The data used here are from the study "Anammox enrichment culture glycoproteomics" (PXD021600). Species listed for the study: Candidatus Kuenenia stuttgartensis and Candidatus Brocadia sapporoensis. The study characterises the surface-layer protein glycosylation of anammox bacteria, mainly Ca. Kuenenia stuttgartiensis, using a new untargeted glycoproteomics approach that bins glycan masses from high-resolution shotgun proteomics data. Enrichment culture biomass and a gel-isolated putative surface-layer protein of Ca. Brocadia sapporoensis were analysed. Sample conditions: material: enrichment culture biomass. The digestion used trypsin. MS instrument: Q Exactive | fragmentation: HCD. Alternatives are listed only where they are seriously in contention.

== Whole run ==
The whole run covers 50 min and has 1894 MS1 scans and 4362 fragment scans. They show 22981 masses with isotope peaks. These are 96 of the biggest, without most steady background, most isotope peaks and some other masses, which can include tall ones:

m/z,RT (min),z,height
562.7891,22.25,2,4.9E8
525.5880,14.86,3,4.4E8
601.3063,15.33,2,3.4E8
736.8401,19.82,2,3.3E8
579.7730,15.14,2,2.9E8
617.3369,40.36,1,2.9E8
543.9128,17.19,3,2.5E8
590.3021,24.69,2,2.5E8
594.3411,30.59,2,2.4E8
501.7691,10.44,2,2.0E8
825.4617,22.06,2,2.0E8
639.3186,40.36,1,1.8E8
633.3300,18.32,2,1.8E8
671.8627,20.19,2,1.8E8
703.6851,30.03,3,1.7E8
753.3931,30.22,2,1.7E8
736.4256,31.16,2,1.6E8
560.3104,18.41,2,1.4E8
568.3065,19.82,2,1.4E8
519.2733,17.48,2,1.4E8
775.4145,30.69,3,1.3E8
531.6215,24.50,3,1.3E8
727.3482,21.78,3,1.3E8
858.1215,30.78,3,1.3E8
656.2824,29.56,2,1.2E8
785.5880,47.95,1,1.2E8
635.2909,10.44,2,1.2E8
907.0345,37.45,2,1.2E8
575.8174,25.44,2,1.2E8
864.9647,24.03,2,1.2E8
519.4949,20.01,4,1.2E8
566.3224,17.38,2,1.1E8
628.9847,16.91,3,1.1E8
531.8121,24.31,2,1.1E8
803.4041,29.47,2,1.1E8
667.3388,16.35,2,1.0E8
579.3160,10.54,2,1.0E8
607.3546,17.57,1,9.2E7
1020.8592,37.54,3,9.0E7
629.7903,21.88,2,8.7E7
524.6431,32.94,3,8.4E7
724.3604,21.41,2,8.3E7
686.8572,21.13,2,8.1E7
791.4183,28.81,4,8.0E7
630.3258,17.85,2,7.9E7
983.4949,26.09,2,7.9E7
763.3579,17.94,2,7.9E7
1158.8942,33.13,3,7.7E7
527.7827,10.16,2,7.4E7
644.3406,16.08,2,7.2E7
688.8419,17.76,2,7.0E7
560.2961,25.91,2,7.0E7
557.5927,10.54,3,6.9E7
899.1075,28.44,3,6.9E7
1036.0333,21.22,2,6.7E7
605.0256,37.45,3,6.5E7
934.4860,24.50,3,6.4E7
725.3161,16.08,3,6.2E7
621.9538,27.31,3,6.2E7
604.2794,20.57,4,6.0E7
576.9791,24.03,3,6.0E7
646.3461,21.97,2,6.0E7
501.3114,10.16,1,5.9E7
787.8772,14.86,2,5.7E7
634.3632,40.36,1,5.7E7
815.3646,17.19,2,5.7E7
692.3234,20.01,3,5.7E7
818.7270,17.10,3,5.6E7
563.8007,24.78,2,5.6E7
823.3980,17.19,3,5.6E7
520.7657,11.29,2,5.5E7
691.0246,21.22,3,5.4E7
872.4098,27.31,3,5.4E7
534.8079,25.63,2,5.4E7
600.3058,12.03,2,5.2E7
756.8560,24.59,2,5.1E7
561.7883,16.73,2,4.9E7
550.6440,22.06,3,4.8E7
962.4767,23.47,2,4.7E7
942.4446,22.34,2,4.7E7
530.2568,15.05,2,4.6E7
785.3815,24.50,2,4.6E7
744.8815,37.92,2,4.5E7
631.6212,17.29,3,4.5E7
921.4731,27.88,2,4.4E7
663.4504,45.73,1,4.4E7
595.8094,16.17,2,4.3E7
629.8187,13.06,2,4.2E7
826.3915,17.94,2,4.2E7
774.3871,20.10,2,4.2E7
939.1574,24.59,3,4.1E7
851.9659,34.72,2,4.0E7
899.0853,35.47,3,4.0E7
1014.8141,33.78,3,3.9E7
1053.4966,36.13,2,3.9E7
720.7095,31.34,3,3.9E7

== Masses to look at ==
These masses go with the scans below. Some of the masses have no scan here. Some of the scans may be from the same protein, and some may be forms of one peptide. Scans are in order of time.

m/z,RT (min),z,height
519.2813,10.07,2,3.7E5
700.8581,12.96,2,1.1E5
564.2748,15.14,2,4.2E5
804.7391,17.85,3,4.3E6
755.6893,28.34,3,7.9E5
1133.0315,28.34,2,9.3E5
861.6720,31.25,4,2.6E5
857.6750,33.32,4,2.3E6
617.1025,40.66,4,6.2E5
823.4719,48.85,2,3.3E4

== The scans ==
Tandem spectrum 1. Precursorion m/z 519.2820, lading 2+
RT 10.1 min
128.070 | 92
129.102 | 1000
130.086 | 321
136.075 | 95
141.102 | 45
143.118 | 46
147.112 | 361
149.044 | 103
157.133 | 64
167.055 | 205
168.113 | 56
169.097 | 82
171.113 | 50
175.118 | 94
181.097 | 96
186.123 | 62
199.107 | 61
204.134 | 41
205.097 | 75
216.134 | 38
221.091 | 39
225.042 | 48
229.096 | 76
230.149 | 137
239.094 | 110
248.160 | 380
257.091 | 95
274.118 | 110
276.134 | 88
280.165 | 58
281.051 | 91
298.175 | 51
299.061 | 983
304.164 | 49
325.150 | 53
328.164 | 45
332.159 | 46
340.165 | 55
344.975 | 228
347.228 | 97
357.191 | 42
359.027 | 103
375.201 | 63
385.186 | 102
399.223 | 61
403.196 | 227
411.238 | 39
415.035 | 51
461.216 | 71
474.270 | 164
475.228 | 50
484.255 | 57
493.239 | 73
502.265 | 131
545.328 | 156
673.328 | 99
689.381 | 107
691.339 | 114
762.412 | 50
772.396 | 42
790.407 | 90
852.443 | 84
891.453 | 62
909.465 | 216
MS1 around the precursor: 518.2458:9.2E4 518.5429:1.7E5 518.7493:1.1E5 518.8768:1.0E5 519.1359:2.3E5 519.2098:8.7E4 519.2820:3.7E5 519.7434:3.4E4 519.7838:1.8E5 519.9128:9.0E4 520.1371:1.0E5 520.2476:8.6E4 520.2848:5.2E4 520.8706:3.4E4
Top candidate: KGYGSPTVTK [99%]
Protein: Chaperonin GroEL (groEL_3, A0A2C9CFG1, Kuenenia stuttgartiensis)
Assignments:
- y1 +K, 147.112
- y2 +T, 248.160
- y3 +V, 347.228
- y5 +PT, 545.328
- y7 +GS, 689.381
- y8 +Y, 852.443
- y9 +G, 909.465
- b2 +KG, 186.123
- b5 +YGS, 493.239
- b7 +PT, 691.339
- b8 +V, 790.407
- b9 +T, 891.453
- y1-H2O, 129.102
- y1-NH3, 130.086
- y2-H2O, 230.149
- b2-H2O, 168.113
- b2-NH3, 169.097
- b3-NH3, 332.159
- b5-H2O, 475.228
- b7-H2O, 673.328
- b8-H2O, 772.396
- a8, 762.412
- internal-PTV-H2O, 280.165
- internal-PTV, 298.175
- internal-PTVT, 399.223
- imm. Y, 136.075

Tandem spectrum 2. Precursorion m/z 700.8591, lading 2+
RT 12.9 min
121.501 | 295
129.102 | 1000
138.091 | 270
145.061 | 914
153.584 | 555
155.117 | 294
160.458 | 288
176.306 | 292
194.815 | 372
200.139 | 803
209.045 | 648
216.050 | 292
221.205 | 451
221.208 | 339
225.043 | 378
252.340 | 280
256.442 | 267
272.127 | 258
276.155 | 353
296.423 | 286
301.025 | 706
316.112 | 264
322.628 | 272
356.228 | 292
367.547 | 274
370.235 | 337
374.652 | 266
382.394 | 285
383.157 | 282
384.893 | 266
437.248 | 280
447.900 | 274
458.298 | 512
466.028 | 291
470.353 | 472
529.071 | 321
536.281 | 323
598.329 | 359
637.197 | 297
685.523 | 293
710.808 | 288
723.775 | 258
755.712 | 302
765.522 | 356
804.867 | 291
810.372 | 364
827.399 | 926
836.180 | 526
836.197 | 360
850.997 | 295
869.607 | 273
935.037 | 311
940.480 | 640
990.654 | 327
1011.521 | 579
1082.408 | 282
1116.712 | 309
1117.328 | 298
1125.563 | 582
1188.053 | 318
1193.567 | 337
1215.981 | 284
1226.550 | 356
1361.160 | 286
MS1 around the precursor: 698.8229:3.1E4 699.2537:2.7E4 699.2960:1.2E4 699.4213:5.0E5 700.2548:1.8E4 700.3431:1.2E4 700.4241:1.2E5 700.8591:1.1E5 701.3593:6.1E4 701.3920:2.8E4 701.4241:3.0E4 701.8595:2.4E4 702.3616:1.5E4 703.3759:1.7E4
Top candidate: KVQNQNDIANIGS [99%]
Protein: Chaperonin GroEL (groEL_3, A0A2C9CFG1, Kuenenia stuttgartiensis)
Assignments:
- y3 +IGS, 276.155
- b3 +KVQ, 356.228
- b5 +NQ, 598.329
- b7 +ND, 827.399
- b8 +I, 940.480
- b9 +A, 1011.521
- b10 +N, 1125.563
- y2-H2O, 145.061
- b7-NH3, 810.372

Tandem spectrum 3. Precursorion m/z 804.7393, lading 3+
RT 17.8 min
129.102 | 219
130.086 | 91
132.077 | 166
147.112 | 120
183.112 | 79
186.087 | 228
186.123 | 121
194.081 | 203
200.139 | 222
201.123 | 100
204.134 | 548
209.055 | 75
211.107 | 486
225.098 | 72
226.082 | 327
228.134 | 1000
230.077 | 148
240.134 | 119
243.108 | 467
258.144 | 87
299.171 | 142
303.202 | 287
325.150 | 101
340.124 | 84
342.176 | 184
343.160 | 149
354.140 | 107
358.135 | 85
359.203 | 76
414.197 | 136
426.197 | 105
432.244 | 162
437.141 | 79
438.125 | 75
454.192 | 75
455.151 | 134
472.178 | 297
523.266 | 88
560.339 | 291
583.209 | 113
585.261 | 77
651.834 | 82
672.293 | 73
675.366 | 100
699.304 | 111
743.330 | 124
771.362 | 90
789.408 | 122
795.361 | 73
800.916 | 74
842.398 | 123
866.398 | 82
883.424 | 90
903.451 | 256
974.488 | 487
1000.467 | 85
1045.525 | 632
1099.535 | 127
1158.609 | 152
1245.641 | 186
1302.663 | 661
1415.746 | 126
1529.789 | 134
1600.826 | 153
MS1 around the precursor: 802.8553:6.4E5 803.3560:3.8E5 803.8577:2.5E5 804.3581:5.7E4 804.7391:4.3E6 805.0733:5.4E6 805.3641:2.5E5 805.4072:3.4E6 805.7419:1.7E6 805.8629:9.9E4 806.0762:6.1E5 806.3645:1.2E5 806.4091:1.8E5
Top candidate: VQNQNDIANIGSIAANNDKEVGK [98%]
Protein: Chaperonin GroEL (groEL_3, A0A2C9CFG1, Kuenenia stuttgartiensis)
Assignments:
- y1 +K, 147.112
- y2 +G, 204.134
- y3 +V, 303.202
- y4 +E, 432.244
- y5 +K, 560.339
- y6 +D, 675.366
- y7 +N, 789.408
- y8 +N, 903.451
- y9 +A, 974.488
- y10 +A, 1045.525
- y10 2+, 523.266
- y11 +I, 1158.609
- y12 +S, 1245.641
- y13 +G, 1302.663
- y13 2+, 651.834
- y14 +I, 1415.746
- y15 +N, 1529.789
- y16 +A, 1600.826
- y16 2+, 800.916
- b2 +VQ, 228.134
- b3 +N, 342.176
- b6 +QND, 699.304
- b8 +IA, 883.424
- y1-H2O, 129.102
- y1-NH3, 130.086
- y2-H2O, 186.123
- b2-NH3, 211.107
- b3-NH3, 325.150
- b7-NH3, 795.361
- b8-NH3, 866.398
- a2, 200.139
- internal-SI-H2O, 183.112
- internal-AN, 186.087
- internal-SI, 201.123
- internal-ND, 230.077
- internal-KE-H2O, 240.134
- internal-QN, 243.108
- internal-KE, 258.144
- internal-IAN, 299.171
- internal-NDI, 343.160
- internal-QND, 358.135
- internal-NDIA, 414.197
- internal-NQND, 472.178

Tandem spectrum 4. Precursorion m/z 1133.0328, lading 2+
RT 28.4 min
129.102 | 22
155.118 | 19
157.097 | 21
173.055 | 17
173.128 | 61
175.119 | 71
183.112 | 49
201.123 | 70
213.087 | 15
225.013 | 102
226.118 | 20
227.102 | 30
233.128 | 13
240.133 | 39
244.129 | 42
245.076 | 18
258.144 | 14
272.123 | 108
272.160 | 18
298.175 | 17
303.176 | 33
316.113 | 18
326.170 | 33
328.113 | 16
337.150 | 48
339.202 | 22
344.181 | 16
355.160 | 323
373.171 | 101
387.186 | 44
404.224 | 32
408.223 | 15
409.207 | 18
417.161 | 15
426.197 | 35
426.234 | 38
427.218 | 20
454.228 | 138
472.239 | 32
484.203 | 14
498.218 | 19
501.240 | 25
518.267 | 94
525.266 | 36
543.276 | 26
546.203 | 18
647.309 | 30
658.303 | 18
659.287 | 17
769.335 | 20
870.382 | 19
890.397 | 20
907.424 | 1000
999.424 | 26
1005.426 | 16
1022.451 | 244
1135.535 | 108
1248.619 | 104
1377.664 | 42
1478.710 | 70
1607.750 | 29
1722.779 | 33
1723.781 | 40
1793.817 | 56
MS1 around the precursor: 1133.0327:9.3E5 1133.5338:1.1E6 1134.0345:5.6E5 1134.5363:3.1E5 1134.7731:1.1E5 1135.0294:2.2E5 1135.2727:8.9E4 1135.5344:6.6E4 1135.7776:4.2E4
Top candidate: DGVTVADETELIDPYENTGAR [99%]
Protein: Chaperonin GroEL (groEL_3, A0A2C9CFG1, Kuenenia stuttgartiensis)
Assignments:
- y1 +R, 175.119
- y3 +GA, 303.176
- y4 +T, 404.224
- y5 +N, 518.267
- y6 +E, 647.309
- y8 +PY, 907.424
- y9 +D, 1022.451
- y10 +I, 1135.535
- y11 +L, 1248.619
- y12 +E, 1377.664
- y13 +T, 1478.710
- y14 +E, 1607.750
- y15 +D, 1722.779
- y16 +A, 1793.817
- b2 +DG, 173.055
- b3 +V, 272.123
- b4 +T, 373.171
- b5 +V, 472.239
- b6 +A, 543.276
- b7 +D, 658.303
- y5-NH3, 501.240
- y8-NH3, 890.397
- y9-NH3, 1005.426
- b4-H2O, 355.160
- b5-H2O, 454.228
- b6-H2O, 525.266
- b8-H2O, 769.335
- b9-H2O, 870.382
- b10-H2O, 999.424
- a3, 244.129
- internal-GV-CO, 129.102
- internal-GV, 157.097
- internal-VT-CO, 173.128
- internal-VT-H2O, 183.112
- internal-VT, 201.123
- internal-DP, 213.087
- internal-GVT-H2O, 240.133
- internal-DE, 245.076
- internal-GVT, 258.144
- internal-TVA, 272.160
- internal-ADE, 316.113
- internal-IDP, 326.170
- internal-TEL, 344.181
- internal-TVAD, 387.186
- internal-ADET, 417.161
- y15 iso1, 1723.781

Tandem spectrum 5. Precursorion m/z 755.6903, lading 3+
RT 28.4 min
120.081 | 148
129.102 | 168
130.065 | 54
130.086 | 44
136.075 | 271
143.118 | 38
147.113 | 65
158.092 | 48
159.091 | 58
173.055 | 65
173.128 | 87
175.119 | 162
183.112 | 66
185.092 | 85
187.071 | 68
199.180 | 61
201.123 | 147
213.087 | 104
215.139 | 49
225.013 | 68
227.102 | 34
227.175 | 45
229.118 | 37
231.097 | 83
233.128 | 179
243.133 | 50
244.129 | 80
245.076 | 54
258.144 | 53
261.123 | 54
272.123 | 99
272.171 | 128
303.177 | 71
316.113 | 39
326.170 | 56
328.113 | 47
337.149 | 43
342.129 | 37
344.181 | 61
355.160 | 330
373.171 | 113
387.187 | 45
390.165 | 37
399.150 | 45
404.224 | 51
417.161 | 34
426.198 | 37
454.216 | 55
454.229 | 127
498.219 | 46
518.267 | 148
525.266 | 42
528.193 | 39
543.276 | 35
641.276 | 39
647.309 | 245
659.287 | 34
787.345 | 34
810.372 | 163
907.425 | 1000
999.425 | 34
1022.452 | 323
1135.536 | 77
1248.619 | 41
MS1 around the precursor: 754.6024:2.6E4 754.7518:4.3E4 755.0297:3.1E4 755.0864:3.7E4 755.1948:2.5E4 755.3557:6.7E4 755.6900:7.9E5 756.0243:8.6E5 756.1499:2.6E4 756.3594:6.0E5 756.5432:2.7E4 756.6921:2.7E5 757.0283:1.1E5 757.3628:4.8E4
The same neutral mass as scan 4, in a different charge state and at about the same time. Recurring here: scan 4's y3, y4, y5, y6, y8, y9, y10 and y11.
Top candidate: DGVTVADETELIDPYENTGAR [99%]
Protein: Chaperonin GroEL (groEL_3, A0A2C9CFG1, Kuenenia stuttgartiensis)
Assignments:
- y1 +R, 175.119
- y3 +GA, 303.177
- y4 +T, 404.224
- y5 +N, 518.267
- y6 +E, 647.309
- y7 +Y, 810.372
- y8 +P, 907.425
- y8 2+, 454.216
- y9 +D, 1022.452
- y10 +I, 1135.536
- y11 +L, 1248.619
- b2 +DG, 173.055
- b3 +V, 272.123
- b4 +T, 373.171
- b6 +VA, 543.276
- b8 +DE, 787.345
- y1-NH3, 158.092
- b4-H2O, 355.160
- b5-H2O, 454.229
- b6-H2O, 525.266
- b10-H2O, 999.425
- a3, 244.129
- internal-VT-CO, 173.128
- internal-VT-H2O, 183.112
- internal-DP-CO, 185.092
- internal-AD, 187.071
- internal-LI-CO, 199.180
- internal-VT, 201.123
- internal-DP, 213.087
- internal-EL-CO, 215.139
- internal-LI, 227.175
- internal-ID, 229.118
- internal-ET, 231.097
- internal-PY-CO, 233.128
- internal-EL, 243.133
- internal-DE, 245.076
- internal-GVT, 258.144
- internal-PY, 261.123
- internal-ADE, 316.113
- internal-IDP, 326.170
- internal-TEL, 344.181
- internal-TVAD, 387.187
- internal-PYE, 390.165
- internal-ADET, 417.161
- imm. Y, 136.075

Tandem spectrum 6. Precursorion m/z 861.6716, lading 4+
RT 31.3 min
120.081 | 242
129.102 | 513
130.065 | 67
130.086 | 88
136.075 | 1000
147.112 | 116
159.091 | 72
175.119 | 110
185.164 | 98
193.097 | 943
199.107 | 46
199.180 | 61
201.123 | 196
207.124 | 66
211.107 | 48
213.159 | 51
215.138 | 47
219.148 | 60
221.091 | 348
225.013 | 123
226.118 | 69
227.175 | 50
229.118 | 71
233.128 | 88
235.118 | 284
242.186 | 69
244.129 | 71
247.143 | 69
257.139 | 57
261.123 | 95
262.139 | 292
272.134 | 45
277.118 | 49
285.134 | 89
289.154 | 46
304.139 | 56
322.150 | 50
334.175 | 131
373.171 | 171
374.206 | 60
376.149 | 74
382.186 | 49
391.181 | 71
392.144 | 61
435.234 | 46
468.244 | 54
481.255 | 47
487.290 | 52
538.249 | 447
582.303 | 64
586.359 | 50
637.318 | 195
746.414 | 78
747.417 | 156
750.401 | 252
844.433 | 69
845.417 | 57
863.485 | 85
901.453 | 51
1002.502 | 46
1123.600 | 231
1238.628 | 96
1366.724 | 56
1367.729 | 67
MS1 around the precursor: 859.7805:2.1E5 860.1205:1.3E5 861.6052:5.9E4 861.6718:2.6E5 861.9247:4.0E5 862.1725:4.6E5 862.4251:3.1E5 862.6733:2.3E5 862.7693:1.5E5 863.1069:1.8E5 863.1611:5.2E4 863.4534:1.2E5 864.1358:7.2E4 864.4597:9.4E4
Top candidate: GYLSPHFVTNQDTM[Oxidation]EVELKDPYILVFEDK [99%]
Protein: Chaperonin GroEL (groEL_3, A0A2C9CFG1, Kuenenia stuttgartiensis)
Assignments:
- y1 +K, 147.112
- y2 +D, 262.139
- y3 +E, 391.181
- y4 +F, 538.249
- y5 +V, 637.318
- y6 +L, 750.401
- y7 +I, 863.485
- y9 +PY, 1123.600
- y10 +D, 1238.628
- y11 +K, 1366.724
- b2 +GY, 221.091
- b3 +L, 334.175
- b8, 901.453
- b9 +T, 1002.502
- y1-H2O, 129.102
- y1-NH3, 130.086
- y2-H2O, 244.129
- y3-H2O, 373.171
- a2, 193.097
- internal-LV-CO, 185.164
- internal-IL-CO, 199.180
- internal-LS, 201.123
- internal-PH-CO, 207.124
- internal-EV-H2O, 211.107
- internal-LV, 213.159
- internal-FV-CO, 219.148
- internal-IL, 227.175
- internal-EV, 229.118
- internal-PY-CO, 233.128
- internal-PH, 235.118
- internal-LK, 242.186
- internal-FV, 247.143
- internal-HF-CO, 257.139
- internal-PY, 261.123
- internal-FE, 277.118
- internal-HF, 285.134
- internal-SPH-H2O, 304.139
- internal-SPH, 322.150
- internal-PYI, 374.206
- internal-DPY, 376.149
- internal-PHF, 382.186
- internal-FED, 392.144
- internal-LSPH, 435.234
- internal-PHFV, 481.255
- internal-PYIL, 487.290
- internal-PHFVT, 582.303
- internal-PYILV, 586.359
- imm. F, 120.081
- imm. Y, 136.075
- y11 iso1, 1367.729

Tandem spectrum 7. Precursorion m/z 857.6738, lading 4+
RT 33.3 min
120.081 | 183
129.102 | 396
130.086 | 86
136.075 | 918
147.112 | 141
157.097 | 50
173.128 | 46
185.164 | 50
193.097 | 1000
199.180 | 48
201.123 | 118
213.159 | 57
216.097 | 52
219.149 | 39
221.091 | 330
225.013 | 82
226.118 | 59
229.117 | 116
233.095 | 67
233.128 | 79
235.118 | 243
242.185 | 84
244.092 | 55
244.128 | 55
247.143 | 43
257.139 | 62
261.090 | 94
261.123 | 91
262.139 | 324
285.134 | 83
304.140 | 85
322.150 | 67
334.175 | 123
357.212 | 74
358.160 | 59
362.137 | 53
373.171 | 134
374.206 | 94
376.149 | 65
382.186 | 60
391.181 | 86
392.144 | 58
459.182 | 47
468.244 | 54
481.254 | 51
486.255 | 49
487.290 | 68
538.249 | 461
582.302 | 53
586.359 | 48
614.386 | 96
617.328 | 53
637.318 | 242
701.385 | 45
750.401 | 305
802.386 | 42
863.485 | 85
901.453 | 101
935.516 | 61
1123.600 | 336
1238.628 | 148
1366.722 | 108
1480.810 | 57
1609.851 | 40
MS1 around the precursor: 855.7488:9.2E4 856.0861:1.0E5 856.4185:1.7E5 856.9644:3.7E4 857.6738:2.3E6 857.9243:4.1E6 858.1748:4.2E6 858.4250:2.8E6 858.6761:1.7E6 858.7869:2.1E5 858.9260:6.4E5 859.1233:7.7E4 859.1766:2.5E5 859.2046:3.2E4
Compared with scan 6, this peptide measures about 15.99 Da lighter. Shared peaks include scan 6's y3, y4, y5, y6, y7, y9, y10 and y11.
Top candidate: GYLSPHFVTNQDTMEVELKDPYILVFEDK [99%]
Protein: Chaperonin GroEL (groEL_3, A0A2C9CFG1, Kuenenia stuttgartiensis)
Assignments:
- y1 +K, 147.112
- y2 +D, 262.139
- y3 +E, 391.181
- y4 +F, 538.249
- y5 +V, 637.318
- y6 +L, 750.401
- y7 +I, 863.485
- y9 +PY, 1123.600
- y10 +D, 1238.628
- y11 +K, 1366.722
- b2 +GY, 221.091
- b3 +L, 334.175
- b7, 802.386
- b8 +V, 901.453
- y1-H2O, 129.102
- y1-NH3, 130.086
- y2-H2O, 244.128
- y3-H2O, 373.171
- a2, 193.097
- internal-LS-CO, 173.128
- internal-LV-CO, 185.164
- internal-LS, 201.123
- internal-LV, 213.159
- internal-TN, 216.097
- internal-FV-CO, 219.149
- internal-EV, 229.117
- internal-TM, 233.095
- internal-PY-CO, 233.128
- internal-PH, 235.118
- internal-LK, 242.185
- internal-QD, 244.092
- internal-FV, 247.143
- internal-HF-CO, 257.139
- internal-ME, 261.090
- internal-PY, 261.123
- internal-HF, 285.134
- internal-SPH-H2O, 304.140
- internal-SPH, 322.150
- internal-LKD, 357.212
- internal-EVE, 358.160
- internal-TME, 362.137
- internal-PYI, 374.206
- internal-DPY, 376.149
- internal-PHF, 382.186
- internal-FED, 392.144
- internal-TNQD, 459.182
- internal-PHFV, 481.254
- internal-ELKD, 486.255
- internal-PYIL, 487.290
- internal-PHFVT, 582.302
- internal-PYILV, 586.359
- imm. F, 120.081
- imm. Y, 136.075

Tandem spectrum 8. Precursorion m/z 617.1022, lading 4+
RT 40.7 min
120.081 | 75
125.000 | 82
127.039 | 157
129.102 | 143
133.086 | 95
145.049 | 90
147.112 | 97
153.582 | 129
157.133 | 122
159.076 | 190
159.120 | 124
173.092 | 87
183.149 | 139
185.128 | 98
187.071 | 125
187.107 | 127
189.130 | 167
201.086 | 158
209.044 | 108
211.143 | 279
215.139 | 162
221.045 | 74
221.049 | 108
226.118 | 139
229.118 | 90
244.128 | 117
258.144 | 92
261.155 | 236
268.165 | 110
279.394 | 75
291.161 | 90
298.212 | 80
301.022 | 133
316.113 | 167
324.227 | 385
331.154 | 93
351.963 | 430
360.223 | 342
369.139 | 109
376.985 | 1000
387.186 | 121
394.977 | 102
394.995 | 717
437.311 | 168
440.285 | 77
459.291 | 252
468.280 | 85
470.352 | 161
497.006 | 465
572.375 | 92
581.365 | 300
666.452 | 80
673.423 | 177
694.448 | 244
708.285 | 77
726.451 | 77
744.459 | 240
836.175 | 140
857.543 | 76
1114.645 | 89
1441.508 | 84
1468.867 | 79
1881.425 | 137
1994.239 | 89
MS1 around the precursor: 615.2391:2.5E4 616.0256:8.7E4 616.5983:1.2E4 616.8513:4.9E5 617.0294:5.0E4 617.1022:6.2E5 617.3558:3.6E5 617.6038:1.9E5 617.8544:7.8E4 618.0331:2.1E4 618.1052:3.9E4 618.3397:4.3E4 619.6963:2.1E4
Top candidate: TGVPLLIIAEDVEGEALATLVVNK with an M+1 precursor [99%]
Protein: Chaperonin GroEL (groEL_3, A0A2C9CFG1, Kuenenia stuttgartiensis)
Assignments:
- y1 +K, 147.112
- y2 +N, 261.155
- y3 +V, 360.223
- y4 +V, 459.291
- y5 +L, 572.375
- y6 +T, 673.423
- y7 +A, 744.459
- y8 +L, 857.543
- y11 +GEA, 1114.645
- b2 +TG, 159.076
- b3 +V, 258.144
- b5 +PL, 468.280
- b6 +L, 581.365
- b7 +I, 694.448
- y1-H2O, 129.102
- y2-NH3, 244.128
- y7-H2O, 726.451
- a5, 440.285
- a7, 666.452
- internal-IIA, 298.212
- internal-AED, 316.113
- internal-PLL, 324.227
- internal-PLLI, 437.311

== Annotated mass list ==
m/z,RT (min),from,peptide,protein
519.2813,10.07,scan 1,KGYGSPTVTK,Chaperonin GroEL (A0A2C9CFG1)
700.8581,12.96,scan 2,KVQNQNDIANIGS,Chaperonin GroEL (A0A2C9CFG1)
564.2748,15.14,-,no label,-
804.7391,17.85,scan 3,VQNQNDIANIGSIAANNDKEVGK,Chaperonin GroEL (A0A2C9CFG1)
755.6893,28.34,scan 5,DGVTVADETELIDPYENTGAR,Chaperonin GroEL (A0A2C9CFG1)
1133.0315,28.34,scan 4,DGVTVADETELIDPYENTGAR,Chaperonin GroEL (A0A2C9CFG1)
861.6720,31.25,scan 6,GYLSPHFVTNQDTM[Oxidation]EVELKDPYILVFEDK,Chaperonin GroEL (A0A2C9CFG1)
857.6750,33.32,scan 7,GYLSPHFVTNQDTMEVELKDPYILVFEDK,Chaperonin GroEL (A0A2C9CFG1)
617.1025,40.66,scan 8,TGVPLLIIAEDVEGEALATLVVNK with an M+1 precursor,Chaperonin GroEL (A0A2C9CFG1)
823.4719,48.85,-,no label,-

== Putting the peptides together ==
- Scans 1, 2, 3, 4, 5, 6, 7 and 8: 6 peptides of Chaperonin GroEL (groEL_3, A0A2C9CFG1, Kuenenia stuttgartiensis). These scans cover residues 41-71, 136-159, 197-225 and 242-265 of its 556 residues.